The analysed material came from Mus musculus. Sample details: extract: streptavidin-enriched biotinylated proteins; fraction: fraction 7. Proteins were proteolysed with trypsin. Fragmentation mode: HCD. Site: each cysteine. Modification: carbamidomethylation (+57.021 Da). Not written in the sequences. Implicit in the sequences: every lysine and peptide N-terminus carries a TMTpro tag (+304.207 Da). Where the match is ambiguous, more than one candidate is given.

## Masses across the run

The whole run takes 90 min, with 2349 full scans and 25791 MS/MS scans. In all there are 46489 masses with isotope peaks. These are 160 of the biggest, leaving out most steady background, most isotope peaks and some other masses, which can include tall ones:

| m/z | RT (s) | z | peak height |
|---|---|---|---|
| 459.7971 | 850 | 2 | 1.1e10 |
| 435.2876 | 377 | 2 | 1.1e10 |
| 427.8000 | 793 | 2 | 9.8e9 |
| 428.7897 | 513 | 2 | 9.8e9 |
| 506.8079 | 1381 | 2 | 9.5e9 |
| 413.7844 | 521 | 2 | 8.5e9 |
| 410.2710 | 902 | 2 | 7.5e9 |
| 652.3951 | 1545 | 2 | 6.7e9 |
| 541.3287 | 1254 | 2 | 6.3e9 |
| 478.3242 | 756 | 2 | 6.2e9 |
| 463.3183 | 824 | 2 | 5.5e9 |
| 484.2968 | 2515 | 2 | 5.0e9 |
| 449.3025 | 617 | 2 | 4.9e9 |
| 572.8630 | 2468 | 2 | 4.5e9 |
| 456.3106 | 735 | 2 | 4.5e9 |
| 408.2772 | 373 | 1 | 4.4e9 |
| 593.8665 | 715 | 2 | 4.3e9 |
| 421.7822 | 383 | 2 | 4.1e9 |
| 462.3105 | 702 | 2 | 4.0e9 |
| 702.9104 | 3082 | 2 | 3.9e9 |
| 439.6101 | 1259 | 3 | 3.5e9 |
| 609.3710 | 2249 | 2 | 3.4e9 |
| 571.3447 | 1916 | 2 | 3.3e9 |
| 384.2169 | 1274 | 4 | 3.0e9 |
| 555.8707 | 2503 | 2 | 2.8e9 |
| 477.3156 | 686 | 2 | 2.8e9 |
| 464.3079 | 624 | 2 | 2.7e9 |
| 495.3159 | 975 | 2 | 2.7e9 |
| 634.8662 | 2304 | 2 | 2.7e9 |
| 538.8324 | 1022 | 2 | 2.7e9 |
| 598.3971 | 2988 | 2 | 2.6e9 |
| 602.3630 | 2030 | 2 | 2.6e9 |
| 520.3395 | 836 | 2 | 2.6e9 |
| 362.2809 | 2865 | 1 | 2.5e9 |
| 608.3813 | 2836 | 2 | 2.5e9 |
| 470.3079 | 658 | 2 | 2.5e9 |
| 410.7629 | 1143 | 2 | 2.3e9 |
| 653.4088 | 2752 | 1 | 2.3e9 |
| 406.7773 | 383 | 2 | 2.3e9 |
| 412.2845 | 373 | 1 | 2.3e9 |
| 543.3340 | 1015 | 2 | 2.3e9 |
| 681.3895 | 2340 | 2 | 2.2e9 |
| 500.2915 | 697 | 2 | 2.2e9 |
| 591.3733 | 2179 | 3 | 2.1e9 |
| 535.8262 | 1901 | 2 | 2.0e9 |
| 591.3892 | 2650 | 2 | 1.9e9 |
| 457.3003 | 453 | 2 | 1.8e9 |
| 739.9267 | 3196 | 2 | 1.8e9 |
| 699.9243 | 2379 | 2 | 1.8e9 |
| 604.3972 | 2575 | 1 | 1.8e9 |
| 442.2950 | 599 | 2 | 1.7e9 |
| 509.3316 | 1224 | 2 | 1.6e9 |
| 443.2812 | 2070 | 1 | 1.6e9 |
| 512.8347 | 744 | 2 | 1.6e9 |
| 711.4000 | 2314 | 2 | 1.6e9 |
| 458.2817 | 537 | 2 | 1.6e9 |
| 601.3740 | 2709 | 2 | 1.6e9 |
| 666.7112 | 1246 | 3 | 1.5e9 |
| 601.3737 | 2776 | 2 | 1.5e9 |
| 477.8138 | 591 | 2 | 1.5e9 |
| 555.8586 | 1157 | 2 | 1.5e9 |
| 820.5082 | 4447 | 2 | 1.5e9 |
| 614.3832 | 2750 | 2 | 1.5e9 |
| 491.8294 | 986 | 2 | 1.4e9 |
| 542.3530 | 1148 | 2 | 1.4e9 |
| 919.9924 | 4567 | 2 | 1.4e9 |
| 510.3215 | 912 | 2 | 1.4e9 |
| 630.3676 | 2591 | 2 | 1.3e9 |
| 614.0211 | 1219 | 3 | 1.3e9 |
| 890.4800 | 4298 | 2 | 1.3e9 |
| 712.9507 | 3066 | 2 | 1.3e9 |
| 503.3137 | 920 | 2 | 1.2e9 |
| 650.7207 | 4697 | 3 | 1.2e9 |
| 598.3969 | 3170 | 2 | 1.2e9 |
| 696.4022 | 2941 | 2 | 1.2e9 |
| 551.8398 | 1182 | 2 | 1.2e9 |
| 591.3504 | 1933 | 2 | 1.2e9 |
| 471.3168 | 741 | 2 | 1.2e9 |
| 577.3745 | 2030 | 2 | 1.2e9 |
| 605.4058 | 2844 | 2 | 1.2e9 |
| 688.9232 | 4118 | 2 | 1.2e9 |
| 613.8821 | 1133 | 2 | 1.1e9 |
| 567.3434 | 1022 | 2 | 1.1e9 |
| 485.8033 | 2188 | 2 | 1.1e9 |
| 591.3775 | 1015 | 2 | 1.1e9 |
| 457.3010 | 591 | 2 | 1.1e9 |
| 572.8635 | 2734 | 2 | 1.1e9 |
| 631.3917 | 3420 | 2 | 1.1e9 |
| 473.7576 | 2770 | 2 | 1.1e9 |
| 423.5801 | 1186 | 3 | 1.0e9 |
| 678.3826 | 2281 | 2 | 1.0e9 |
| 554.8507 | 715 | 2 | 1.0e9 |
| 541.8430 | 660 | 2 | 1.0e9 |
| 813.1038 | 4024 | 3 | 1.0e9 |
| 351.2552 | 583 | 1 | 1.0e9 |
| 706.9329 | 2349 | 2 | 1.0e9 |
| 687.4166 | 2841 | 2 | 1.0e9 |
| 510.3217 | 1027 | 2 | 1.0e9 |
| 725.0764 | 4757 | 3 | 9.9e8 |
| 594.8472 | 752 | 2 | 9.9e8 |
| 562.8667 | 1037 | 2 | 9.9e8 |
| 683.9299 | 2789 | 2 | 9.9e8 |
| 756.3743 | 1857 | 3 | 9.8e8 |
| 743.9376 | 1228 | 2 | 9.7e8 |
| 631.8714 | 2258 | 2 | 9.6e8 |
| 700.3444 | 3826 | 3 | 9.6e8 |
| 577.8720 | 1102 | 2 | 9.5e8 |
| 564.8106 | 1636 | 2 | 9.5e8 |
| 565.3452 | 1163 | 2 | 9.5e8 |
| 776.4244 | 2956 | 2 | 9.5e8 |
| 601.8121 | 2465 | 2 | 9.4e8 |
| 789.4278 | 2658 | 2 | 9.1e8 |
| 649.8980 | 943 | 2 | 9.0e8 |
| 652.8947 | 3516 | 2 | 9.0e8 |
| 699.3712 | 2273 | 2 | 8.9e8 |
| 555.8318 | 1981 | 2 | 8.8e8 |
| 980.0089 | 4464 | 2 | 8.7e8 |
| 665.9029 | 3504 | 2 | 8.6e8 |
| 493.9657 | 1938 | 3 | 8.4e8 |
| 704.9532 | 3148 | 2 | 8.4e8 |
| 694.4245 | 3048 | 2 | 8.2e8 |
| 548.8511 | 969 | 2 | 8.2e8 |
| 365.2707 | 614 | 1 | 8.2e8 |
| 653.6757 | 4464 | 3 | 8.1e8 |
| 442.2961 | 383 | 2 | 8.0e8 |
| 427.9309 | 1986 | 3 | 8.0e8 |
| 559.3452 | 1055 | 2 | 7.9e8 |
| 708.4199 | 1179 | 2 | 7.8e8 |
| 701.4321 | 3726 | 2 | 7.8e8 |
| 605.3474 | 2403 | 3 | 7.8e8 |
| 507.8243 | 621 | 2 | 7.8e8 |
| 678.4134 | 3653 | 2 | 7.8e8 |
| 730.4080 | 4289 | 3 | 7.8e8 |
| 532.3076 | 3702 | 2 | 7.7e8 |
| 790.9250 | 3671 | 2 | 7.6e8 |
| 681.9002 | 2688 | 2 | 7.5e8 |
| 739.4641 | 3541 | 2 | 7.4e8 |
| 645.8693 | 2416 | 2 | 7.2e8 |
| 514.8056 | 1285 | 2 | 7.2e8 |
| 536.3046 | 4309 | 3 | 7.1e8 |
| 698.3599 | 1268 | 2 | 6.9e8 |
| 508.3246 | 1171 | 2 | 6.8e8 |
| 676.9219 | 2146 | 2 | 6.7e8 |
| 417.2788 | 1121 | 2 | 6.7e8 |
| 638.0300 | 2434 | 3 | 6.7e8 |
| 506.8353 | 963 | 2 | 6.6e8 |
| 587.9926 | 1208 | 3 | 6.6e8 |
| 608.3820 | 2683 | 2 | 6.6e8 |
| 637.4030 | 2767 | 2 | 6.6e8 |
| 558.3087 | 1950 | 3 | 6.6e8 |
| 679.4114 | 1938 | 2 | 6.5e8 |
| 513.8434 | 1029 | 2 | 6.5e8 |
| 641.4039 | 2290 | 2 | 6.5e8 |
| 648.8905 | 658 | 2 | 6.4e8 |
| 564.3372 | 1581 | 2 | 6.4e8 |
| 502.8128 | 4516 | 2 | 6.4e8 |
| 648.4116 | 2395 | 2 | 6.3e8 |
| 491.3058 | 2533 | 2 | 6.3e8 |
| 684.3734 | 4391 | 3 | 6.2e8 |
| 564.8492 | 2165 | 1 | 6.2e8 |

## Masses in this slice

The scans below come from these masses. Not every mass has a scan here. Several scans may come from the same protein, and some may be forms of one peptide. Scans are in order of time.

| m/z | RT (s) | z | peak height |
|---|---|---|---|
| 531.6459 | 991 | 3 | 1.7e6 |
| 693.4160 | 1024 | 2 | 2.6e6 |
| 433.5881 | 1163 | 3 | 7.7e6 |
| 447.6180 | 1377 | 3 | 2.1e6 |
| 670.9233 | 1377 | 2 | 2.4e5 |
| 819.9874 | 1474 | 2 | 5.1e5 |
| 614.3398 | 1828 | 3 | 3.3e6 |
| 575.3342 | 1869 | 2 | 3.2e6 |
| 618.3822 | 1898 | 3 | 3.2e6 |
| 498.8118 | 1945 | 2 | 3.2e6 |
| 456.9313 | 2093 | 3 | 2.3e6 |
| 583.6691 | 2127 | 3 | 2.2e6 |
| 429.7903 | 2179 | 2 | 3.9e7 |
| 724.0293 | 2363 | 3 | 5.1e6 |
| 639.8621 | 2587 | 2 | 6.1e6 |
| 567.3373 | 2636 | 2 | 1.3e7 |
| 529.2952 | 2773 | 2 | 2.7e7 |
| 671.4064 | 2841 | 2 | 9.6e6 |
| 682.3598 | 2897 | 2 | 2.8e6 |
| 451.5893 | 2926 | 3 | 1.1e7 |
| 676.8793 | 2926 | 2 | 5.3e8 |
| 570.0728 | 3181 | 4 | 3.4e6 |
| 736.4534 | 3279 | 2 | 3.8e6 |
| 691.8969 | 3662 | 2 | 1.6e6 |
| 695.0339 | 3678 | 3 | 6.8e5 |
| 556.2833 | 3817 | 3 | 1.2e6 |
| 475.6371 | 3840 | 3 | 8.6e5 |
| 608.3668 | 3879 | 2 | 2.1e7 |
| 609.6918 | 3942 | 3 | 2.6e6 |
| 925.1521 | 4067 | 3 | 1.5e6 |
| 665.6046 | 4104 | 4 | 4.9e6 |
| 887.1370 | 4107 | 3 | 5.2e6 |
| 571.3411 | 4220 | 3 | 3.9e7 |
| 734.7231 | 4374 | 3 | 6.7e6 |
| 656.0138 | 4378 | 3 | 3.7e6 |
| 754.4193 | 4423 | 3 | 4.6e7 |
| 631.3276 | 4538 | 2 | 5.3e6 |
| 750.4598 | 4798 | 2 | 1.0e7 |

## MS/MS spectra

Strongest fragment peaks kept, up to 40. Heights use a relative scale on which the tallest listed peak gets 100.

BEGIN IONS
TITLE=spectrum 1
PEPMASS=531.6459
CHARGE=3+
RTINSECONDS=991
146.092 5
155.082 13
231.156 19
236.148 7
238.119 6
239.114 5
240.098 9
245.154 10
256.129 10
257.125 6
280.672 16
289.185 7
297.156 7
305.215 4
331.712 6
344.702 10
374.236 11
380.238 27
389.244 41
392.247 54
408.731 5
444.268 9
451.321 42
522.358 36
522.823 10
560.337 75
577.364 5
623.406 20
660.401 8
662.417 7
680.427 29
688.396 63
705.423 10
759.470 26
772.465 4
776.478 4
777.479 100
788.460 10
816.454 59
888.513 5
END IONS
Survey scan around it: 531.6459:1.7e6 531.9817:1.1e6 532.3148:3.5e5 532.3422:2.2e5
What each peak is: internal-PG at 155.082, internal-PGT-H2O at 238.119, internal-PGT at 256.129, internal-QQ at 257.125, internal-PAQ at 297.156, tag ion at 305.215, y4-H2O^2 at 331.712, y5-H2O^2 at 380.238, y5^2 at 389.244, b1 at 392.247, y6-H2O^2 at 444.268, y1 at 451.321, y2 at 522.358, b3 at 560.337, y3 at 623.406, a4 at 660.401, y4-H2O at 662.417, y4 at 680.427, b4 at 688.396, y5-H2O at 759.470, y5 at 777.479, a5 at 788.460, b5 at 816.454, y6-NH3 at 888.513
Proposed peptide: SPAQQPGTAK (confident, 99%)
Protein: Protein piccolo (Pclo, Q9QYX7)

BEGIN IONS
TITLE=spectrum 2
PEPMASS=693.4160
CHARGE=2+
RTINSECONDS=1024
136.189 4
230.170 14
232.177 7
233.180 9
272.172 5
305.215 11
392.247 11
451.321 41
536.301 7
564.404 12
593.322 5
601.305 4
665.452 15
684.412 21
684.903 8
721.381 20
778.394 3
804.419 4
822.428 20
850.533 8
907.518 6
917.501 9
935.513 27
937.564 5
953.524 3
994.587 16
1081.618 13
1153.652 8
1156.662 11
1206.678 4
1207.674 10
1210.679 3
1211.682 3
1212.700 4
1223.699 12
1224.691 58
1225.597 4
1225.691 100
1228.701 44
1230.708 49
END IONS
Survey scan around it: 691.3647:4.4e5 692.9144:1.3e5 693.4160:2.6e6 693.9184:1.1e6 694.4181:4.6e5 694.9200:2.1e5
What each peak is: tag ion at 305.215, b1 at 392.247, y1 at 451.321, b3 at 536.301, y2 at 564.404, b4 at 593.322, y3 at 665.452, p-H2O^2 at 684.412, p-NH3^2 at 684.903, b5 at 721.381, b6-H2O at 804.419, b6 at 822.428, y5 at 850.533, a7 at 907.518, b7-H2O at 917.501, b7 at 935.513, y6 at 937.564, y7 at 994.587
Proposed peptide: SGSGQTIK (confident, 99%)
Protein: DnaJ homolog subfamily B member 14 (Dnajb14, Q149L6)

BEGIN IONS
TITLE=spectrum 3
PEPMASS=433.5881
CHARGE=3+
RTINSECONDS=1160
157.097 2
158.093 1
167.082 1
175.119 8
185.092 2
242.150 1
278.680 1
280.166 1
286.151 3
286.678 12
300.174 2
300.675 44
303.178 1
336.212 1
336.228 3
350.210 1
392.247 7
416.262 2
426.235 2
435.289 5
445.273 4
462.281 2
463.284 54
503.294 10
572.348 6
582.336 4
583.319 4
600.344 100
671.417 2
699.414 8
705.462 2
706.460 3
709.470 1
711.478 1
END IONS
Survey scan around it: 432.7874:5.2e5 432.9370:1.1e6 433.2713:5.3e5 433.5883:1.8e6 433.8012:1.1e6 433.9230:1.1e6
What each peak is: internal-PS-CO at 157.097, y1-NH3 at 158.093, internal-PS-H2O at 167.082, y1 at 175.119, internal-PS at 185.092, internal-LQ at 242.150, y2-NH3 at 286.151, b3^2 at 300.675, y2 at 303.178, b4^2 at 350.210, b1 at 392.247, y3 at 416.262, internal-PSLQ at 426.235, a2 at 435.289, b2-H2O at 445.273, b2 at 463.284, y4 at 503.294, a3 at 572.348, b3-H2O at 582.336, y5-NH3 at 583.319, b3 at 600.344, a4 at 671.417, b4 at 699.414
Proposed peptide: SAHVPSLQR (confident, 99%)
Protein: Acetyl-coenzyme A synthetase, cytoplasmic (Acss2, Q9QXG4)

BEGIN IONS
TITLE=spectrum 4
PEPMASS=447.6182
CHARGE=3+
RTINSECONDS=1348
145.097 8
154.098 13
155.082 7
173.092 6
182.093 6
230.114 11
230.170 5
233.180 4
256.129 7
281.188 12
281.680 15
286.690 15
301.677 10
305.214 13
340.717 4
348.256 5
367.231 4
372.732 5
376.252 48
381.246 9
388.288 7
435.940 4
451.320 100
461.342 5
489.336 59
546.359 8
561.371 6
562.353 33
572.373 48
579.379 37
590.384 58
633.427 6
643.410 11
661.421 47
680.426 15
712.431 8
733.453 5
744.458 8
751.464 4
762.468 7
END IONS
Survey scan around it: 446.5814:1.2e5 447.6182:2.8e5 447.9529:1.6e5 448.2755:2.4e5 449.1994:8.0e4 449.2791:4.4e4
What each peak is: internal-TA-CO at 145.097, internal-TA-H2O at 155.082, internal-TA at 173.092, internal-TQ at 230.114, y2-NH3^2 at 281.680, tag ion at 305.214, y3^2 at 340.717, a1 at 348.256, y4-H2O^2 at 367.231, b1 at 376.252, y1 at 451.320, a2 at 461.342, b2 at 489.336, y2-H2O at 561.371, y2-NH3 at 562.353, b3-H2O at 572.373, y2 at 579.379, b3 at 590.384, a4 at 633.427, b4-H2O at 643.410, b4 at 661.421, y3 at 680.426, y4-H2O at 733.453, b5-H2O at 744.458, y4 at 751.464, b5 at 762.468
Proposed peptide: AITATQK (confident, 99%)
Protein: Glyceraldehyde-3-phosphate dehydrogenase (Gapdh, P16858)

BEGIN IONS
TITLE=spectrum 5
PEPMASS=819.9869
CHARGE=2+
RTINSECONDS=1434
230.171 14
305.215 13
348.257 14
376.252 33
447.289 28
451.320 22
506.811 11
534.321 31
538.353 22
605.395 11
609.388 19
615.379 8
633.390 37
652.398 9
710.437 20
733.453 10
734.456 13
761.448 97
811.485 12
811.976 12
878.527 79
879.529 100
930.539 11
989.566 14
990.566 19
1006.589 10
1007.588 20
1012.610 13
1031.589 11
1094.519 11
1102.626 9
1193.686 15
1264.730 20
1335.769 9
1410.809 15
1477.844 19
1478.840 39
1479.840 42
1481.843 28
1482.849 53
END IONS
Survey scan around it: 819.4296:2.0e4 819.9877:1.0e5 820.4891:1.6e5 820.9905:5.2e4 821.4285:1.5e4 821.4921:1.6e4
What each peak is: tag ion at 305.215, a1 at 348.257, b1 at 376.252, b2 at 447.289, y1 at 451.320, b3 at 534.321, y2 at 538.353, a4 at 605.395, y3 at 609.388, b4-H2O at 615.379, b4 at 633.390, y4 at 710.437, a5 at 733.453, b5 at 761.448, y6 at 878.527, y7-NH3 at 989.566, y7 at 1006.589
Proposed peptide: AASVQPATASK (confident, 99%)
Protein: Protein piccolo (Pclo, Q9QYX7)

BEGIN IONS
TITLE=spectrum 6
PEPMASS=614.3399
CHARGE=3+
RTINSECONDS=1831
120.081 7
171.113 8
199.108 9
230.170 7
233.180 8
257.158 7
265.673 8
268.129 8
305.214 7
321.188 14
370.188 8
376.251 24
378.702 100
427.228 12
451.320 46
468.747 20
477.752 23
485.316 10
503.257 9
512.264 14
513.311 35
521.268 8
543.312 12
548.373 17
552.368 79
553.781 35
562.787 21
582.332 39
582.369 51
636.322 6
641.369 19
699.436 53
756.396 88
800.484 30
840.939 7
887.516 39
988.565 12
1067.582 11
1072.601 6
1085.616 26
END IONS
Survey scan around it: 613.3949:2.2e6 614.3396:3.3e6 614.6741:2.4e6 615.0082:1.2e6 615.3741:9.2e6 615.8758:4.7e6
What each peak is: F immonium at 120.081, internal-PT-CO at 171.113, internal-PT at 199.108, b2^2 at 257.158, tag ion at 305.214, b3^2 at 321.188, b4-NH3^2 at 370.188, b1 at 376.251, b4^2 at 378.702, b5^2 at 427.228, y1 at 451.320, b6-H2O^2 at 468.747, b6^2 at 477.752, a2 at 485.316, b7-H2O^2 at 512.264, b2 at 513.311, b7^2 at 521.268, y7^2 at 543.312, y2 at 552.368, b8-H2O^2 at 562.787, b9-H2O^2 at 636.322, b3 at 641.369, y3 at 699.436, b4 at 756.396, y4 at 800.484, y5 at 887.516, y6 at 988.565, y7 at 1085.616
Proposed peptide: AHQDPTSTFTK (confident, 99%)
Protein: Kinase non-catalytic C-lobe domain-containing protein 1 (Kndc1, Q0KK55)

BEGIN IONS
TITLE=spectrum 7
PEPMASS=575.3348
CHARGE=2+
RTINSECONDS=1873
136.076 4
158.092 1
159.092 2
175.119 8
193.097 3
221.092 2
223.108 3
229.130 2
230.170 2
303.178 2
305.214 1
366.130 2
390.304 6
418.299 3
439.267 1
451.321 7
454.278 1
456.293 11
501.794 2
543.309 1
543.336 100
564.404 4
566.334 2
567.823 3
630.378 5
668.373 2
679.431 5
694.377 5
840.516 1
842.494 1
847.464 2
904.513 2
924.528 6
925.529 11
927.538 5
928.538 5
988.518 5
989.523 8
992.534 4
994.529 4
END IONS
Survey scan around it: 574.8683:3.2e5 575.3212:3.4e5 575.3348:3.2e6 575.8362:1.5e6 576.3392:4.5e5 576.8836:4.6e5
What each peak is: y1-NH3 at 158.092, y1 at 175.119, y2-NH3 at 229.130, tag ion at 305.214, a1 at 390.304, b1 at 418.299, y4-NH3 at 439.267, y4 at 456.293, p-CH4SO^2 at 543.336, p-H2O^2 at 566.334, b3-CH4SO at 630.378, y6-CH4SO at 668.373, b3 at 694.377, b5-CH4SO at 840.516, b5 at 904.513
Proposed peptide: IM(ox)EPLAR (fairly confident, 95%)
Protein: Protein CEBPZOS (Cebpzos, Q8BTE5)

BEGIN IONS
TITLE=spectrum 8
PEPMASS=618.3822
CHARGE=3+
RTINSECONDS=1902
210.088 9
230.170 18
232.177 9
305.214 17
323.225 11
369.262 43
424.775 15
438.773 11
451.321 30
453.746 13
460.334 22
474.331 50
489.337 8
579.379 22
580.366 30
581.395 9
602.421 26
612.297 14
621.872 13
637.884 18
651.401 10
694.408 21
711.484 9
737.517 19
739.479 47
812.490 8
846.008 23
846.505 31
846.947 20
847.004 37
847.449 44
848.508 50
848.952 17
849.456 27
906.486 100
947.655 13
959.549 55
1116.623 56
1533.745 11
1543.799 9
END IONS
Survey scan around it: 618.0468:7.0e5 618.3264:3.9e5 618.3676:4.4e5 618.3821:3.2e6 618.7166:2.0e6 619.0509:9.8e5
What each peak is: tag ion at 305.214, b1^2 at 369.262, y1 at 451.321, y5^2 at 453.746, b3^2 at 474.331, y2 at 579.379, b5^2 at 580.366, b6^2 at 637.884, y3 at 694.408, b1 at 737.517, y5 at 906.486, b3 at 947.655, y7 at 1116.623
Proposed peptide: KPIPDDQK (confident, 99%)
Protein: Protein piccolo (Pclo, Q9QYX7)

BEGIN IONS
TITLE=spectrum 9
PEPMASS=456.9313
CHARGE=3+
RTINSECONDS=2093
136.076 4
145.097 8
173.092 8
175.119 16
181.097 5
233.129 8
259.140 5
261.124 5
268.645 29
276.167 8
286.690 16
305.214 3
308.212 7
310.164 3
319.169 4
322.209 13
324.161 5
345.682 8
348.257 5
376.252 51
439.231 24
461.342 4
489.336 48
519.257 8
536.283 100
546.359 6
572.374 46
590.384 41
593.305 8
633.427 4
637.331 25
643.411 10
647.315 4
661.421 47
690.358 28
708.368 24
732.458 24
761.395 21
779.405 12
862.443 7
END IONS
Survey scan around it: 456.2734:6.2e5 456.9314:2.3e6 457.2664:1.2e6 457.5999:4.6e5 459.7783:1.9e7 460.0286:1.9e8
What each peak is: Y immonium at 136.076, internal-TA-CO at 145.097, internal-TA at 173.092, y1 at 175.119, internal-PY-CO at 233.129, y2-NH3 at 259.140, internal-PY at 261.124, y4^2 at 268.645, y2 at 276.167, tag ion at 305.214, y5-H2O^2 at 310.164, y5^2 at 319.169, y6-H2O^2 at 345.682, a1 at 348.257, b1 at 376.252, y3 at 439.231, a2 at 461.342, b2 at 489.336, y4-NH3 at 519.257, y4 at 536.283, b3-H2O at 572.374, b3 at 590.384, a4 at 633.427, y5 at 637.331, b4-H2O at 643.411, b4 at 661.421, y6-H2O at 690.358, y6 at 708.368, b5 at 732.458, y7-H2O at 761.395, y7 at 779.405, y8-H2O at 862.443
Proposed peptide: ALTAATPYTR (confident, 99%)
Protein: D-beta-hydroxybutyrate dehydrogenase, mitochondrial (Bdh1, Q80XN0)

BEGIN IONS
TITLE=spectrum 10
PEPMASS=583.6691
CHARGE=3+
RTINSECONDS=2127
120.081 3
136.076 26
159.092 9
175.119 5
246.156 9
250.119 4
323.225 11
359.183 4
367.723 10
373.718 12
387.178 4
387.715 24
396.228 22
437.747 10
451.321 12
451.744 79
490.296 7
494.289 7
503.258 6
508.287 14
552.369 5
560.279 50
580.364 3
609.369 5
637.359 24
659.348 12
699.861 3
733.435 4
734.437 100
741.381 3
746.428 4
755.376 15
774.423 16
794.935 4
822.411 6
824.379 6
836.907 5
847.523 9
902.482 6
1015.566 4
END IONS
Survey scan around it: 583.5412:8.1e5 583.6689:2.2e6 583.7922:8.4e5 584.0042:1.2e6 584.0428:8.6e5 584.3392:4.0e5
What each peak is: F immonium at 120.081, y4^2 at 367.723, b4^2 at 387.715, y1 at 451.321, b5^2 at 451.744, b2 at 490.296, b6^2 at 508.287, y2 at 580.364, a3 at 609.369, b3 at 637.359, y4 at 734.437, a4 at 746.428, b4 at 774.423, y5 at 847.523, b5 at 902.482, b6 at 1015.566
Proposed peptide: ANFHQIPGEK (confident, 99%)
Protein: Kinase non-catalytic C-lobe domain-containing protein 1 (Kndc1, Q0KK55)

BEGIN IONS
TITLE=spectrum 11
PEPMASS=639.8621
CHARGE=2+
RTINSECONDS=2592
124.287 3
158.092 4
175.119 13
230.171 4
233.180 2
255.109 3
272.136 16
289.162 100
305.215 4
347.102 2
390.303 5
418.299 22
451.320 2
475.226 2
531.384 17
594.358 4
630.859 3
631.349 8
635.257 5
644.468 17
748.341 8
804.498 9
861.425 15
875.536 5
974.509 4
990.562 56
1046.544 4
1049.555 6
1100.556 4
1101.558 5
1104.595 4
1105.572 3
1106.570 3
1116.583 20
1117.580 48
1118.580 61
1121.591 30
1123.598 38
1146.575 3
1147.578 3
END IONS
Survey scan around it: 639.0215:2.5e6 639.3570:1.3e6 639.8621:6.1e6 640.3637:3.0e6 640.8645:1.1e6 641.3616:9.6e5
What each peak is: y1-NH3 at 158.092, y1 at 175.119, y2-NH3 at 272.136, y2 at 289.162, tag ion at 305.215, internal-CAD at 347.102, a1 at 390.303, b1 at 418.299, y4 at 475.226, b2 at 531.384, p-H2O^2 at 630.859, p-NH3^2 at 631.349, y5 at 635.257, b3 at 644.468, y6 at 748.341, b4 at 804.498, y7 at 861.425, b5 at 875.536, b6 at 990.562, b7 at 1104.595
Proposed peptide: LILCADNR (confident, 99%)
Protein: Diacylglycerol kinase delta (Dgkd, E9PUQ8)

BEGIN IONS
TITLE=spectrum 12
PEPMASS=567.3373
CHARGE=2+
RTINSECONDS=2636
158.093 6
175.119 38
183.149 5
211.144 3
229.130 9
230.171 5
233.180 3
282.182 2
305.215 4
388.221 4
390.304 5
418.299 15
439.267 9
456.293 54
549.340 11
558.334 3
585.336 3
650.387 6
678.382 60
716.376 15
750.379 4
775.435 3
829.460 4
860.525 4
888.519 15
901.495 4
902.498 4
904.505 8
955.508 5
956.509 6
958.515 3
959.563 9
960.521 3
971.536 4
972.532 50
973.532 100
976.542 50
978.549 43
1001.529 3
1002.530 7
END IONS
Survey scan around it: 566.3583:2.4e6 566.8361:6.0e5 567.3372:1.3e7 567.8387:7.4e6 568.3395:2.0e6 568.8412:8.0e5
Relative to scan 7, this peptide measures about 15.99 Da lighter. Shared peaks include that scan's b1, y1 and y4. Shifted by that mass: that scan's b3 to 678.382, b5 to 888.519.
What each peak is: y1-NH3 at 158.093, y1 at 175.119, internal-PL-CO at 183.149, internal-PL at 211.144, y2-NH3 at 229.130, internal-PLA at 282.182, tag ion at 305.215, a1 at 390.304, b1 at 418.299, y4-NH3 at 439.267, y4 at 456.293, b2 at 549.340, p-H2O^2 at 558.334, y5 at 585.336, a3 at 650.387, b3 at 678.382, y6 at 716.376, b4 at 775.435, a5 at 860.525, b5 at 888.519, b6 at 959.563
Proposed peptide: IMEPLAR (confident, 99%)
Protein: Protein CEBPZOS (Cebpzos, Q8BTE5)

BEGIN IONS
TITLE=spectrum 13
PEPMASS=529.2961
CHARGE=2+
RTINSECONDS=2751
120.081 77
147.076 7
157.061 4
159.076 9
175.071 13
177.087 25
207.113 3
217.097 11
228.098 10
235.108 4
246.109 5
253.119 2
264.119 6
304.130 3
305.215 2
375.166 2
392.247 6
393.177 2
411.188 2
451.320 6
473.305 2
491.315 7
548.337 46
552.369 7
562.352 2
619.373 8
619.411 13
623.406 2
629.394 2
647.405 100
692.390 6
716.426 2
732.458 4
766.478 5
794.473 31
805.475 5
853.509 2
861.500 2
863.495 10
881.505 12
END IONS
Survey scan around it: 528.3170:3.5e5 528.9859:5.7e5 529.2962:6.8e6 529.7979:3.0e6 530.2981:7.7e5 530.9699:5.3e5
What each peak is: F immonium at 120.081, internal-SS-CO at 147.076, internal-SS-H2O at 157.061, y2-H2O at 159.076, internal-SS at 175.071, y2 at 177.087, internal-FS-CO at 207.113, internal-FS-H2O at 217.097, internal-FS at 235.108, y3-H2O at 246.109, y3 at 264.119, tag ion at 305.215, b1 at 392.247, y4-H2O at 393.177, y4 at 411.188, b2-H2O at 473.305, b2 at 491.315, b3 at 548.337, a4 at 619.411, b4-H2O at 629.394, b4 at 647.405, a5 at 766.478, b5 at 794.473, a6 at 853.509, b6-H2O at 863.495, b6 at 881.505
Proposed peptide: SVGVFSSA (confident, 99%)
Protein: Methylsterol monooxygenase 1 (Msmo1, Q9CRA4)

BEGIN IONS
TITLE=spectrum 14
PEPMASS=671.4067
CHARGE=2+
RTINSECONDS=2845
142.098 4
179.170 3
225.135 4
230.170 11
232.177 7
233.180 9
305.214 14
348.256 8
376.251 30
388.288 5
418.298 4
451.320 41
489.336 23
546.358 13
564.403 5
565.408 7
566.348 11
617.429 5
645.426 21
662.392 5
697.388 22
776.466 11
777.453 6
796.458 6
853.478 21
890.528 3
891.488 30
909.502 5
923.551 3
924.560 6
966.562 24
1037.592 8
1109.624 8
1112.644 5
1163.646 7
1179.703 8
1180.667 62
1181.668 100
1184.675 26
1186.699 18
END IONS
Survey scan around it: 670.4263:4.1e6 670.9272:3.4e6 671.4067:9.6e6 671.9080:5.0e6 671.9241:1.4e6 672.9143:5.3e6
What each peak is: tag ion at 305.214, a1 at 348.256, b1 at 376.251, y1 at 451.320, b2 at 489.336, b3 at 546.358, y2 at 566.348, a4 at 617.429, b4 at 645.426, y3 at 697.388, b5 at 776.466, y4 at 796.458, y5 at 853.478, b6 at 891.488, y6 at 966.562
Proposed peptide: ALGVMDK (confident, 99%)
Protein: Kinase non-catalytic C-lobe domain-containing protein 1 (Kndc1, Q0KK55)

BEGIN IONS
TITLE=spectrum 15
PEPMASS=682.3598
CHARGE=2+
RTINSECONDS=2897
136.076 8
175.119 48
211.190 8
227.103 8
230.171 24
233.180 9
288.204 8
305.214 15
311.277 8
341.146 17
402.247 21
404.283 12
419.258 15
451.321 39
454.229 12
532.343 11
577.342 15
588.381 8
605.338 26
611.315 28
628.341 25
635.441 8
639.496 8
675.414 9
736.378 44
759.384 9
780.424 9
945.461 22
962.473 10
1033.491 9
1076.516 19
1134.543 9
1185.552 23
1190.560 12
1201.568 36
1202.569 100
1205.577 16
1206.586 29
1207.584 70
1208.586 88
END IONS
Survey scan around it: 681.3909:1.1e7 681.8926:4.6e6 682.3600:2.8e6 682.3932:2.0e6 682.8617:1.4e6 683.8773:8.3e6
What each peak is: y1 at 175.119, y2 at 288.204, tag ion at 305.214, internal-PEN at 341.146, y3 at 402.247, b1 at 419.258, internal-PENI at 454.229, a2 at 577.342, b2 at 605.338, y5-NH3 at 611.315, y5 at 628.341, b3 at 736.378, y6 at 759.384, y7 at 945.461, b5 at 962.473, b6 at 1076.516
Proposed peptide: NWMPENIR (confident, 99%)
Protein: Neuropilin-1 (Nrp1, P97333)

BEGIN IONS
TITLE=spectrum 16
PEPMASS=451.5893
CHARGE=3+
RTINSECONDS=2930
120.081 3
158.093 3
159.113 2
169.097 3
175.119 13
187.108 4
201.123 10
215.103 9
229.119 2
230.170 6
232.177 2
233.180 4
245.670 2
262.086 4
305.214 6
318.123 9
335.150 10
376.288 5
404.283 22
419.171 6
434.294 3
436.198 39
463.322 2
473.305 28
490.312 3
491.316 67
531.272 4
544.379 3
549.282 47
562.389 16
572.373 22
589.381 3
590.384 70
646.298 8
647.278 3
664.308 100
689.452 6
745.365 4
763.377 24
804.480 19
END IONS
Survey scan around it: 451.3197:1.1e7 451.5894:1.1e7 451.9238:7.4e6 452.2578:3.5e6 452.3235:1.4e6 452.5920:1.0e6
What each peak is: y1-NH3 at 158.093, internal-SV-CO at 159.113, internal-SV-H2O at 169.097, y1 at 175.119, internal-SV at 187.108, internal-DL-CO at 201.123, internal-VD at 215.103, internal-DL at 229.119, internal-TC at 262.086, tag ion at 305.214, y2-NH3 at 318.123, y2 at 335.150, a1 at 376.288, b1 at 404.283, y3-NH3 at 419.171, y3 at 436.198, a2 at 463.322, b2-H2O at 473.305, b2 at 491.316, y4-H2O at 531.272, y4 at 549.282, a3 at 562.389, b3-H2O at 572.373, b3 at 590.384, y5-H2O at 646.298, y5-NH3 at 647.278, y5 at 664.308, b4 at 689.452, y6-H2O at 745.365, y6 at 763.377, b5 at 804.480
Proposed peptide: VSVVDLTCR (confident, 99%)
Protein: Glyceraldehyde-3-phosphate dehydrogenase (Gapdh, P16858) (or a close relative)

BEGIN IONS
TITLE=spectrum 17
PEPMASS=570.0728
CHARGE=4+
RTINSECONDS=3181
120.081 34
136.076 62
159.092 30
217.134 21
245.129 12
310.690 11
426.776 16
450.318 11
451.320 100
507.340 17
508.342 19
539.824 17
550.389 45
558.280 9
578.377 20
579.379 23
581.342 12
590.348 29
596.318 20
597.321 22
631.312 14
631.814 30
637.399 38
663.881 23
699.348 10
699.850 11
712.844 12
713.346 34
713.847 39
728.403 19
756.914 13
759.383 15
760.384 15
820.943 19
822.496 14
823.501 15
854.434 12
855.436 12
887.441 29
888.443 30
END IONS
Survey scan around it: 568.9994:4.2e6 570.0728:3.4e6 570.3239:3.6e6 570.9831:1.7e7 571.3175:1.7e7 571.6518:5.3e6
What each peak is: F immonium at 120.081, W immonium at 159.092, y2-NH3^2 at 310.690, b2^2 at 426.776, y1 at 451.320, b4^2 at 539.824, b5-H2O^2 at 581.342, b5^2 at 590.348, y2 at 637.399, b6^2 at 663.881, b7^2 at 728.403, b8^2 at 756.914, b9^2 at 820.943
Proposed peptide: DKPETFEGQWK (confident, 99%)
Protein: Methylsterol monooxygenase 1 (Msmo1, Q9CRA4)

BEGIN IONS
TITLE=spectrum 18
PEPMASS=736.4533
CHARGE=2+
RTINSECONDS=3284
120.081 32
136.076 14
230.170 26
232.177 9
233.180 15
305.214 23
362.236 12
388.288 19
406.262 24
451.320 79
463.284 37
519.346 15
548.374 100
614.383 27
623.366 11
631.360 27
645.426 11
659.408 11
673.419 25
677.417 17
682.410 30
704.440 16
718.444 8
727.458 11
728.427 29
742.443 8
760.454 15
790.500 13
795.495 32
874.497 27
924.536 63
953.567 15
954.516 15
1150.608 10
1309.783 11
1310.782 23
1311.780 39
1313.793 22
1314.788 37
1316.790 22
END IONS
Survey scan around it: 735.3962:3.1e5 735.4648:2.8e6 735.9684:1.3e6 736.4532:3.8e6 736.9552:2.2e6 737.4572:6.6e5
What each peak is: Y immonium at 136.076, tag ion at 305.214, b1 at 406.262, y1 at 451.320, b2 at 519.346, y2 at 548.374, y3-H2O at 659.408, y3 at 677.417, b3 at 682.410, y4 at 790.500, b4 at 795.495, b5 at 924.536, y5 at 953.567
Proposed peptide: TLYLEPK (confident, 99%)
Protein: Protein piccolo (Pclo, Q9QYX7)

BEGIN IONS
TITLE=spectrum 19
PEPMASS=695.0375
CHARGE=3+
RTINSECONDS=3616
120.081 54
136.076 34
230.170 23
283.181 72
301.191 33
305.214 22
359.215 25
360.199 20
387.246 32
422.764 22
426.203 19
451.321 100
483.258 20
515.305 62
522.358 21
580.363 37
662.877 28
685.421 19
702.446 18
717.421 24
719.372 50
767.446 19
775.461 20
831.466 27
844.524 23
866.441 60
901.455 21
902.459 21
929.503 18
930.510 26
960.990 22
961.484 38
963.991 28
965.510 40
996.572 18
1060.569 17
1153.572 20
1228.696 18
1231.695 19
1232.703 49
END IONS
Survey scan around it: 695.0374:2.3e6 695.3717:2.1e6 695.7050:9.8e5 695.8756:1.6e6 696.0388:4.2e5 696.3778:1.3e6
What each peak is: F immonium at 120.081, tag ion at 305.214, y3^2 at 359.215, y1 at 451.321, y2 at 580.363, y3 at 717.421, b4 at 719.372, y4 at 831.466, b5 at 866.441, b6 at 965.510, b8 at 1153.572
Proposed peptide: DAPMFVMGVNHEK (confident, 99%)
Protein: Glyceraldehyde-3-phosphate dehydrogenase (Gapdh, P16858)

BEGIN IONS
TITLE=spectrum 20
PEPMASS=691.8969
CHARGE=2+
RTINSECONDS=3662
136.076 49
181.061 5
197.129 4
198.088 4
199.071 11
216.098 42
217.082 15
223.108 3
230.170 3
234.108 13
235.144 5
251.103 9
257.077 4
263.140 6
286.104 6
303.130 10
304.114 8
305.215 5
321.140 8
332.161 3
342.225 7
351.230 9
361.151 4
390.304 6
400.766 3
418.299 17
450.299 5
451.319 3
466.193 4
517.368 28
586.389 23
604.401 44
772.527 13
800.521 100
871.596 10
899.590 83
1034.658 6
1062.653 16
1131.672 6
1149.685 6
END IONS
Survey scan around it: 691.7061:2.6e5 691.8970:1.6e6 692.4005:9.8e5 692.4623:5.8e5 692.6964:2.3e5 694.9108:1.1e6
What each peak is: Y immonium at 136.076, internal-PV at 197.129, y2-H2O at 216.098, y2-NH3 at 217.082, internal-YS-CO at 223.108, y2 at 234.108, internal-VY-CO at 235.144, internal-YS at 251.103, internal-VY at 263.140, y3-H2O at 303.130, y3-NH3 at 304.114, tag ion at 305.215, y3 at 321.140, a1 at 390.304, b1 at 418.299, y4-H2O at 466.193, b2 at 517.368, b3-H2O at 586.389, b3 at 604.401, a5 at 772.527, b5 at 800.521, a6 at 871.596, b6 at 899.590, a7 at 1034.658, b7 at 1062.653, b8-H2O at 1131.672, b8 at 1149.685
Proposed peptide: LVSPVVYSQS (confident, 99%)
Protein: Neuropilin-1 (Nrp1, P97333)

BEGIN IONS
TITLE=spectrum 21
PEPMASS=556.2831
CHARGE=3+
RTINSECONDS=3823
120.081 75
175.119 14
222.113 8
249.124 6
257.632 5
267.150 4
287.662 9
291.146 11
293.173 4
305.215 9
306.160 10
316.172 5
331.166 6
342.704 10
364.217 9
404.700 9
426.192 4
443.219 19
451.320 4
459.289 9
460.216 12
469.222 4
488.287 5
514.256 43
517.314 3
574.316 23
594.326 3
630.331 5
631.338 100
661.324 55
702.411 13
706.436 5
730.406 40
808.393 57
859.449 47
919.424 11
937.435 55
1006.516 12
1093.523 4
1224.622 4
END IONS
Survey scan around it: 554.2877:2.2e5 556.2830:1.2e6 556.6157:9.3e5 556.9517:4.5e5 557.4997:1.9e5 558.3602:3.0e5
What each peak is: F immonium at 120.081, y1 at 175.119, y3^2 at 222.113, y4^2 at 257.632, tag ion at 305.215, y2 at 306.160, y5^2 at 331.166, y6^2 at 404.700, y3-NH3 at 426.192, y3 at 443.219, b2 at 459.289, y7-H2O^2 at 460.216, y7^2 at 469.222, y4 at 514.256, b3 at 574.316, b4 at 631.338, y5 at 661.324, a5 at 702.411, b5 at 730.406, y6 at 808.393, b6 at 859.449, y7-H2O at 919.424, y7 at 937.435, b7 at 1006.516, y9 at 1093.523, b9 at 1224.622
Proposed peptide: PGDGVEFFAHMR (confident, 99%)
Protein: BAI1-associated protein 3 (Baiap3, Q80TT2)

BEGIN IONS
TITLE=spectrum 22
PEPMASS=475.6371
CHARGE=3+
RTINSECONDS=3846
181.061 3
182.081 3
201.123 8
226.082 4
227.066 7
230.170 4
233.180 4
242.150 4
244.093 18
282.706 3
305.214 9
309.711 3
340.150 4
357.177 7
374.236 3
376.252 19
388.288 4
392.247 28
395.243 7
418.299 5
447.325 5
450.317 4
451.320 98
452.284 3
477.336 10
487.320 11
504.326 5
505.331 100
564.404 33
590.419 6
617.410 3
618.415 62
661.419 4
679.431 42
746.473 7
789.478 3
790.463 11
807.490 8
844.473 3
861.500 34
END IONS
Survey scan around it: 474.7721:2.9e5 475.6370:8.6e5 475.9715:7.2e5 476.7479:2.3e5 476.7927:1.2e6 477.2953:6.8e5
What each peak is: internal-IQ at 242.150, internal-QD at 244.093, y2^2 at 282.706, tag ion at 305.214, internal-IQD at 357.177, b1 at 392.247, y4-H2O^2 at 395.243, y1 at 451.320, a2 at 477.336, b2-H2O at 487.320, b2 at 505.331, y2 at 564.404, a3 at 590.419, b3 at 618.415, y3-H2O at 661.419, y3 at 679.431, b4 at 746.473, y4-H2O at 789.478, y4-NH3 at 790.463, y4 at 807.490, b5-NH3 at 844.473, b5 at 861.500
Proposed peptide: SIIQDLK (tentative, 50%); alternatively SLLQDLK (tentative, 50%)
Protein: Ubiquitin carboxyl-terminal hydrolase 24 (Usp24, B1AY13) (or a close relative)

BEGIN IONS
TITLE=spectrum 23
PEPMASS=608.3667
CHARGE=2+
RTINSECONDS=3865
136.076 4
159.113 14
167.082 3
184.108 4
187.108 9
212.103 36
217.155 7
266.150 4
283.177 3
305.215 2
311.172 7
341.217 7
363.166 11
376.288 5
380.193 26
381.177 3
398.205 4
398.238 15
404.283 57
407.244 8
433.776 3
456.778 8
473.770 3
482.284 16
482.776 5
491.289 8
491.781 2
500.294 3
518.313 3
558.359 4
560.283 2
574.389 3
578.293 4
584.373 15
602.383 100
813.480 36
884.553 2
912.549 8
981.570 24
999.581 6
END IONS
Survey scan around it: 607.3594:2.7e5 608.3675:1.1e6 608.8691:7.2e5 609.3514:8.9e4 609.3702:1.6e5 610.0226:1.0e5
What each peak is: internal-VS-CO at 159.113, internal-PN-CO at 184.108, internal-VS at 187.108, internal-PN at 212.103, y2 at 217.155, tag ion at 305.215, internal-PNV at 311.172, a1 at 376.288, internal-PNVS at 398.205, b1 at 404.283, a3 at 574.389, b3-H2O at 584.373, b3 at 602.383, b5 at 813.480, a6 at 884.553, b6 at 912.549, b7-H2O at 981.570, b7 at 999.581
Proposed peptide: VPTPNVSVV (confident, 99%)
Protein: Glyceraldehyde-3-phosphate dehydrogenase (Gapdh, P16858) (or a close relative)

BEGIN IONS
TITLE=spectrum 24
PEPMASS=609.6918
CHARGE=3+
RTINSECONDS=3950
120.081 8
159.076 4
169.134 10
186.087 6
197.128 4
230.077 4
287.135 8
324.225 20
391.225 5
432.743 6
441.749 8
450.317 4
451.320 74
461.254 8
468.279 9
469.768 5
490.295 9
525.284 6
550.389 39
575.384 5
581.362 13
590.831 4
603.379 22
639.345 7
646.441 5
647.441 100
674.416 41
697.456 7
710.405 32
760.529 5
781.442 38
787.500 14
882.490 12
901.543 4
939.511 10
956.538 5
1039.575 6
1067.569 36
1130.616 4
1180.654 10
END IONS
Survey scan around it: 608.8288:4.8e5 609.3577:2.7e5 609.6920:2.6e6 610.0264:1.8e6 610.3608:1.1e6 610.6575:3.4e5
What each peak is: F immonium at 120.081, y1 at 451.320, b3 at 490.295, y2 at 550.389, a4 at 575.384, b4 at 603.379, b5 at 674.416, y3 at 697.456, b6 at 787.500, b7 at 901.543, b9 at 1130.616
Proposed peptide: GAGIALNDNFVK (confident, 99%)
Protein: Glyceraldehyde-3-phosphate dehydrogenase (Gapdh, P16858)

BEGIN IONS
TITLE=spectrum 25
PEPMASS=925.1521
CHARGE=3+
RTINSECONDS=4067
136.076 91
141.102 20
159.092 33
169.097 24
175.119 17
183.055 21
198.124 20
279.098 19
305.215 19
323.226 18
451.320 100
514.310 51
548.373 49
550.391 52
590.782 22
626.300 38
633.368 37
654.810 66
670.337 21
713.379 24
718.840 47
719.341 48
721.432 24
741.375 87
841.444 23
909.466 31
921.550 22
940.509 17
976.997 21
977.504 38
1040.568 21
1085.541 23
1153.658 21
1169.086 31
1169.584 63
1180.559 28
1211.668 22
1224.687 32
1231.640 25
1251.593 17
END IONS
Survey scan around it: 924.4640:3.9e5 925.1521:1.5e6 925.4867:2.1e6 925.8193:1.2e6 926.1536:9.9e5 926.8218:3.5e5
What each peak is: tag ion at 305.215, y1 at 451.320, y2 at 550.391, b8^2 at 590.782, b9^2 at 626.300, b10^2 at 654.810, b12^2 at 718.840, b12^2 iso1 at 719.341, y6 at 1040.568, y7 at 1153.658, y20-H2O^2 at 1169.086, y20-NH3^2 at 1169.584, b8 at 1180.559, y8 at 1224.687, b9 at 1251.593
Proposed peptide: NSHSSTFDAGAGIALNDNFVK (fairly confident, 90%)
Protein: Glyceraldehyde-3-phosphate dehydrogenase (Gapdh, P16858)

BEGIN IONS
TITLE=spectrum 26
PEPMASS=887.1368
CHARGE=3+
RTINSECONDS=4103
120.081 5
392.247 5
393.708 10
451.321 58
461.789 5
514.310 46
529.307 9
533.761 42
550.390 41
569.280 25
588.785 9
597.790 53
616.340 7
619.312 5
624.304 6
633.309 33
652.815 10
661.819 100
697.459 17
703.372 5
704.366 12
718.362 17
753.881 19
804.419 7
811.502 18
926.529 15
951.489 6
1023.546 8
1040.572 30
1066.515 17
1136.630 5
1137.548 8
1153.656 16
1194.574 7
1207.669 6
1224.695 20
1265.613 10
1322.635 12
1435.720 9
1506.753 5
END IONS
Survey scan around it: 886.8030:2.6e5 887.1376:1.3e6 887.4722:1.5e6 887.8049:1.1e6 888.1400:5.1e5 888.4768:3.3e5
Compared with scan 25, this peptide measures about 114.05 Da lighter. Recurring here: scan 25's y1, y2, y6, y7 and y8. Shifted by that mass, divided by the ion's charge: that scan's b8 to 1066.515 (b7 here), b8^2 to 533.761 (b7^2 here), b9 to 1137.548 (b8 here), b9^2 to 569.280 (b8^2 here), b10^2 to 597.790 (b9^2 here).
What each peak is: F immonium at 120.081, b1 at 392.247, b5-H2O^2 at 393.708, y1 at 451.321, b2 at 529.307, b7^2 at 533.761, y2 at 550.390, b8^2 at 569.280, b9-H2O^2 at 588.785, b9^2 at 597.790, b3 at 616.340, b10-H2O^2 at 624.304, b10^2 at 633.309, b11-H2O^2 at 652.815, b11^2 at 661.819, y3 at 697.459, b4 at 703.372, b12^2 at 718.362, b13^2 at 753.881, b5 at 804.419, y4 at 811.502, y5 at 926.529, b6 at 951.489, y6-NH3 at 1023.546, y6 at 1040.572, b7 at 1066.515, y7-NH3 at 1136.630, b8 at 1137.548, y7 at 1153.656, b9 at 1194.574, y8-NH3 at 1207.669, y8 at 1224.695, b10 at 1265.613, b11 at 1322.635, b12 at 1435.720, b13 at 1506.753
Proposed peptide: SHSSTFDAGAGIALNDNFVK (confident, 99%)
Protein: Glyceraldehyde-3-phosphate dehydrogenase (Gapdh, P16858)

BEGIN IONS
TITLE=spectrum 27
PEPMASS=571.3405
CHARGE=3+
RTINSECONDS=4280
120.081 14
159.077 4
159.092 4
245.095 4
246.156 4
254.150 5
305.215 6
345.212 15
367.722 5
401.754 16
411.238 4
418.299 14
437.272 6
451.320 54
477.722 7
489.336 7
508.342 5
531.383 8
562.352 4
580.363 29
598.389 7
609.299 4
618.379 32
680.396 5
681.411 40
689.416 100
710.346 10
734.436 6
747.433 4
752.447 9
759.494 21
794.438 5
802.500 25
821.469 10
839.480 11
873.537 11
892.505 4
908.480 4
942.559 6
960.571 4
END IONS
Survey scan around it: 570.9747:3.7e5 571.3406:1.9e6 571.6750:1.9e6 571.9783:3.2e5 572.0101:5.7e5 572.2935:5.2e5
What each peak is: internal-AS at 159.077, tag ion at 305.215, y4-H2O^2 at 367.722, y5-H2O^2 at 411.238, b1 at 418.299, y1 at 451.320, b2 at 489.336, y2-H2O at 562.352, y2 at 580.363, b3 at 618.379, y3 at 681.411, b4 at 689.416, y4-H2O at 734.436, y4 at 752.447, b5 at 802.500, y5-H2O at 821.469, y5 at 839.480, b6 at 873.537, y6-H2O at 892.505, b7-H2O at 942.559, b7 at 960.571
Proposed peptide: LAEALASATEK (confident, 99%)
Protein: Tudor-interacting repair regulator protein (Nudt16l1, Q8VHN8)

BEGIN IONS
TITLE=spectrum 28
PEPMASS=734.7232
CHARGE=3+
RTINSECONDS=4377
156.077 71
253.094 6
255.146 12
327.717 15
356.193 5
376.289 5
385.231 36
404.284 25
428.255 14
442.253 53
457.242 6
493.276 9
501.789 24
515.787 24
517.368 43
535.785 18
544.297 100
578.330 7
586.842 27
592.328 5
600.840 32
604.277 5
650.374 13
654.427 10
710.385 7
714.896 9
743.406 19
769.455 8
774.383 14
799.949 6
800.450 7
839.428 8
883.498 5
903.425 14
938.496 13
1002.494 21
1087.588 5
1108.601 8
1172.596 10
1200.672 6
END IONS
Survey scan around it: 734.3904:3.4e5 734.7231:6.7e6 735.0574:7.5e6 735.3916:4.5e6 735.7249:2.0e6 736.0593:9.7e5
What each peak is: y1 at 156.077, internal-HD at 253.094, y2 at 255.146, b3^2 at 327.717, y3 at 356.193, a1 at 376.289, b4^2 at 385.231, b1 at 404.284, b5^2 at 442.253, y4 at 457.242, b6^2 at 515.787, b2 at 517.368, b7-NH3^2 at 535.785, b7^2 at 544.297, b8-NH3^2 at 592.328, b8^2 at 600.840, y5 at 604.277, b9^2 at 650.374, b3 at 654.427, y7-CH4SO at 710.385, b10^2 at 714.896, b11^2 at 743.406, b4 at 769.455, y7 at 774.383, b12^2 at 799.949, b12^2 iso1 at 800.450, y8-CH4SO at 839.428, b5 at 883.498, y8 at 903.425, y9-CH4SO at 938.496, y9 at 1002.494, b7 at 1087.588, y11-CH4SO at 1108.601, y11 at 1172.596, b8 at 1200.672
Proposed peptide: VIHDNFGIVEGLM(ox)TTVH (confident, 99%)
Protein: Glyceraldehyde-3-phosphate dehydrogenase (Gapdh, P16858)

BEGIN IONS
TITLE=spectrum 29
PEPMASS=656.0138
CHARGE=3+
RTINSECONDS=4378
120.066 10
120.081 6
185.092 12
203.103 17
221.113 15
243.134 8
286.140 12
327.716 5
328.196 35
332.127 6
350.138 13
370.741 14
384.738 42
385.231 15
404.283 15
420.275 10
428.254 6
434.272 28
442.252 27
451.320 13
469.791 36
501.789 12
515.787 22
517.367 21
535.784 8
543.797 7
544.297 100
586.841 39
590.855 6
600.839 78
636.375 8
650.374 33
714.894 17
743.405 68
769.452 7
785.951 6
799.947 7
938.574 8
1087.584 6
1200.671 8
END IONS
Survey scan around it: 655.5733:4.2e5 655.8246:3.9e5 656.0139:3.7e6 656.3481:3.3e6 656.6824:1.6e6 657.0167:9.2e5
Against scan 28, this peptide measures about 236.13 Da lighter. Recurring here: scan 28's b7, b7^2, b8, b8^2, b9^2, b10^2, b11^2 and b12^2. Moved by the same mass: that scan's y3 to 120.066 (y1 here), y4 to 221.113 (y2 here).
What each peak is: y1 at 120.066, F immonium at 120.081, y2-H2O at 203.103, y2 at 221.113, internal-VEG at 286.140, b3^2 at 327.716, y3-H2O at 350.138, b4^2 at 385.231, b1 at 404.283, b5^2 at 442.252, b6^2 at 515.787, b2 at 517.367, b7-NH3^2 at 535.784, b7^2 at 544.297, b8^2 at 600.839, b9^2 at 650.374, b10^2 at 714.894, b11^2 at 743.405, b4 at 769.452, b12^2 at 799.947, b7 at 1087.584, b8 at 1200.671
Proposed peptide: VIHDNFGIVEGLM(ox)TT (confident, 99%)
Protein: Glyceraldehyde-3-phosphate dehydrogenase (Gapdh, P16858)

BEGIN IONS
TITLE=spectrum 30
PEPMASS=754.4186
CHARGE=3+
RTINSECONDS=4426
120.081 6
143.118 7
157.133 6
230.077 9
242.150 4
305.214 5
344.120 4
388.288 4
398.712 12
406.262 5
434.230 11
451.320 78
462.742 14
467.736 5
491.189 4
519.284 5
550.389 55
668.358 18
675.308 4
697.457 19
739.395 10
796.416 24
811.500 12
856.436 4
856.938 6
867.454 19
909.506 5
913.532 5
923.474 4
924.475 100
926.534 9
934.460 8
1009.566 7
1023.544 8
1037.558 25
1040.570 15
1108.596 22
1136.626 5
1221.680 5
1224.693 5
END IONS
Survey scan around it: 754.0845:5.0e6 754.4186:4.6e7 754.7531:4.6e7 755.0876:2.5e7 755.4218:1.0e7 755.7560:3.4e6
Against scan 26, this peptide measures about 398.15 Da lighter. Shared peaks include that scan's y1, y2, y3, y4, y5, y6 and y8. Shifted by that mass: scan 26's b5 to 406.262 (b1 here), b7 to 668.358 (b3 here), b8 to 739.395 (b4 here), b9 to 796.416 (b5 here), b10 to 867.454 (b6 here).
What each peak is: F immonium at 120.081, internal-ND at 230.077, internal-AGI at 242.150, tag ion at 305.214, internal-NDN at 344.120, b1 at 406.262, y1 at 451.320, internal-NDNF at 491.189, y2 at 550.389, b3 at 668.358, y3 at 697.457, b4 at 739.395, b5 at 796.416, y4 at 811.500, b6 at 867.454, y5-NH3 at 909.506, b7 at 924.475, y5 at 926.534, a8 at 1009.566, y6-NH3 at 1023.544, b8 at 1037.558, y6 at 1040.570, b9 at 1108.596, y7-NH3 at 1136.626, b10 at 1221.680, y8 at 1224.693
Proposed peptide: TFDAGAGIALNDNFVK (confident, 99%)
Protein: Glyceraldehyde-3-phosphate dehydrogenase (Gapdh, P16858)

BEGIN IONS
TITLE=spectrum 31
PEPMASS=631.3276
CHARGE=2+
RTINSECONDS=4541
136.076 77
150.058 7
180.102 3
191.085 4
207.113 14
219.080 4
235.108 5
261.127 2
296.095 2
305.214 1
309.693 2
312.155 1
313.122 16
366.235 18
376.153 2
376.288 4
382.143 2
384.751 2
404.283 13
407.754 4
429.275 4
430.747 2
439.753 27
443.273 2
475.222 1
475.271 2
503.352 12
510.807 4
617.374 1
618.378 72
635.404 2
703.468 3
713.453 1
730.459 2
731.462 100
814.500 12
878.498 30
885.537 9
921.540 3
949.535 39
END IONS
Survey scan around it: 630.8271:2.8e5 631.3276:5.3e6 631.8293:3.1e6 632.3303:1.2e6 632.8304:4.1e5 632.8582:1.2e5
What each peak is: Y immonium at 136.076, y1 at 150.058, internal-M(ox)A-CO at 191.085, internal-AY-CO at 207.113, internal-M(ox)A at 219.080, internal-AY at 235.108, internal-LM(ox) at 261.127, tag ion at 305.214, y2 at 313.122, internal-DLM(ox) at 376.153, a1 at 376.288, internal-M(ox)AY at 382.143, b1 at 404.283, internal-VDLM(ox) at 475.222, b2 at 503.352, b3 at 618.378, a4 at 703.468, b4-H2O at 713.453, b4 at 731.462, b5-CH4SO at 814.500, b5 at 878.498, b6-CH4SO at 885.537, a6 at 921.540, b6 at 949.535
Proposed peptide: VVDLM(ox)AYM (confident, 99%)
Protein: Glyceraldehyde-3-phosphate dehydrogenase (Gapdh, P16858)

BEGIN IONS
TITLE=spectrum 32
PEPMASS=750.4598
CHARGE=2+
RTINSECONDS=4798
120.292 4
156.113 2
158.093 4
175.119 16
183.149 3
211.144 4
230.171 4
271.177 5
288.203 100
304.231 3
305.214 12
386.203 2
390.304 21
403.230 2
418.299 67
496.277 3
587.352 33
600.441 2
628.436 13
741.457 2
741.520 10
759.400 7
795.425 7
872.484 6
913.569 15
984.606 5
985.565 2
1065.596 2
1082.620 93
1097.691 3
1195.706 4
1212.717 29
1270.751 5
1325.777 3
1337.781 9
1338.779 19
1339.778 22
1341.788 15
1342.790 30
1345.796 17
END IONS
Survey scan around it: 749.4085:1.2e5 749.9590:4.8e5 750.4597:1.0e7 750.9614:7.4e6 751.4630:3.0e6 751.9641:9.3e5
What each peak is: y1-NH3 at 158.093, y1 at 175.119, internal-PL-CO at 183.149, internal-PL at 211.144, y2-NH3 at 271.177, y2 at 288.203, tag ion at 305.214, y3-NH3 at 386.203, a1 at 390.304, y3 at 403.230, b1 at 418.299, internal-PLIGD at 496.277, y5 at 587.352, a3 at 600.441, b3 at 628.436, p-H2O^2 at 741.457, b4 at 741.520, y7 at 759.400, y8 at 872.484, b6 at 913.569, b7 at 984.606, y9 at 985.565, y10-NH3 at 1065.596, y10 at 1082.620, b8 at 1097.691, b9 at 1212.717
Proposed peptide: LPLIGDAIDLR (confident, 99%)
Protein: Protein piccolo (Pclo, Q9QYX7)

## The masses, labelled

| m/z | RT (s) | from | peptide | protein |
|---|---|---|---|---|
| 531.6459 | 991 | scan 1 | SPAQQPGTAK | Pclo |
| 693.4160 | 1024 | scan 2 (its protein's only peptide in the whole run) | SGSGQTIK | Dnajb14 (rests on one peptide) |
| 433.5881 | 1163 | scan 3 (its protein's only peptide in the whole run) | SAHVPSLQR | Acss2 (rests on one peptide) |
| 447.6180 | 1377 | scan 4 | AITATQK | Gapdh |
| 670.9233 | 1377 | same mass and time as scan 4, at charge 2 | AITATQK | Gapdh |
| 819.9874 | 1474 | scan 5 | AASVQPATASK | Pclo |
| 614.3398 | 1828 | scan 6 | AHQDPTSTFTK | Kndc1 |
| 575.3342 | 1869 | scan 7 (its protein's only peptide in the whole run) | IM(ox)EPLAR | Cebpzos (rests on one peptide) |
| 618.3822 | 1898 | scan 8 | KPIPDDQK | Pclo |
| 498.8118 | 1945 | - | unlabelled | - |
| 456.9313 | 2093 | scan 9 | ALTAATPYTR | Bdh1 |
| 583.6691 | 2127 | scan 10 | ANFHQIPGEK | Kndc1 |
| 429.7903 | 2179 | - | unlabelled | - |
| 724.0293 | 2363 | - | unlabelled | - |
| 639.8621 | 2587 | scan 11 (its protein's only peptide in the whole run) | LILCADNR | Dgkd (rests on one peptide) |
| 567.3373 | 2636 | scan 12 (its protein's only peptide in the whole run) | IMEPLAR | Cebpzos (rests on one peptide) |
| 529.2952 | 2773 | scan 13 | SVGVFSSA | Msmo1 |
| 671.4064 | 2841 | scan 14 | ALGVMDK | Kndc1 |
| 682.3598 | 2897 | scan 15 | NWMPENIR | Nrp1 |
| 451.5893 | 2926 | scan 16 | VSVVDLTCR | Gapdh (or a close relative) |
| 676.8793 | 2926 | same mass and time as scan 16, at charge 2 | VSVVDLTCR | Gapdh (or a close relative) |
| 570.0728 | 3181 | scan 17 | DKPETFEGQWK | Msmo1 |
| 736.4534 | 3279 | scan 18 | TLYLEPK | Pclo |
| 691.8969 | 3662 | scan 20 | LVSPVVYSQS | Nrp1 |
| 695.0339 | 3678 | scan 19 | DAPMFVMGVNHEK | Gapdh |
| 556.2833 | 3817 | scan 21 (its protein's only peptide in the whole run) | PGDGVEFFAHMR | Baiap3 (rests on one peptide) |
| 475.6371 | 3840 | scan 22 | SIIQDLK (I or L uncertain) | Usp24 (or a close relative) |
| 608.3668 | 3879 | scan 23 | VPTPNVSVV | Gapdh (or a close relative) |
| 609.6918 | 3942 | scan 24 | GAGIALNDNFVK | Gapdh |
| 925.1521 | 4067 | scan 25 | NSHSSTFDAGAGIALNDNFVK | Gapdh |
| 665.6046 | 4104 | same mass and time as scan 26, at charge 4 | SHSSTFDAGAGIALNDNFVK | Gapdh |
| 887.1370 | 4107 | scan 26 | SHSSTFDAGAGIALNDNFVK | Gapdh |
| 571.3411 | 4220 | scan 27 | LAEALASATEK | Nudt16l1 |
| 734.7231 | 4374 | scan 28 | VIHDNFGIVEGLM(ox)TTVH | Gapdh |
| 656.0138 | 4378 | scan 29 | VIHDNFGIVEGLM(ox)TT | Gapdh |
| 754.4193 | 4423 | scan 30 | TFDAGAGIALNDNFVK | Gapdh |
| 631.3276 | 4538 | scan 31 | VVDLM(ox)AYM | Gapdh |
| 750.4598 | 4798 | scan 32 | LPLIGDAIDLR | Pclo |

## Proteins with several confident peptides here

- Scans 1, 5, 8, 18 and 32: 5 peptides of Protein piccolo (Pclo, Q9QYX7). These scans cover residues 345-354, 606-616, 1176-1183, 2649-2659 and 3895-3901 of its 5068 residues.
- Scans 4, 16, 19, 23, 24, 25, 26, 28, 29, 30 and 31: 11 peptides of Glyceraldehyde-3-phosphate dehydrogenase (Gapdh, P16858). These scans cover residues 125-137, 161-184, 233-246, 287-307 and 322-329 of its 333 residues. 2 of the peptides could also come from a close relative.
- Scans 6, 10 and 14: 3 peptides of Kinase non-catalytic C-lobe domain-containing protein 1 (Kndc1, Q0KK55). These scans cover residues 1297-1307, 1490-1496 and 1716-1725 of its 1742 residues.
- Scans 13 and 17: 2 peptides of Methylsterol monooxygenase 1 (Msmo1, Q9CRA4). These scans cover residues 6-13 and 86-96 of its 293 residues.
- Scans 15 and 20: 2 peptides of Neuropilin-1 (Nrp1, P97333). These scans cover residues 456-463 and 708-717 of its 923 residues.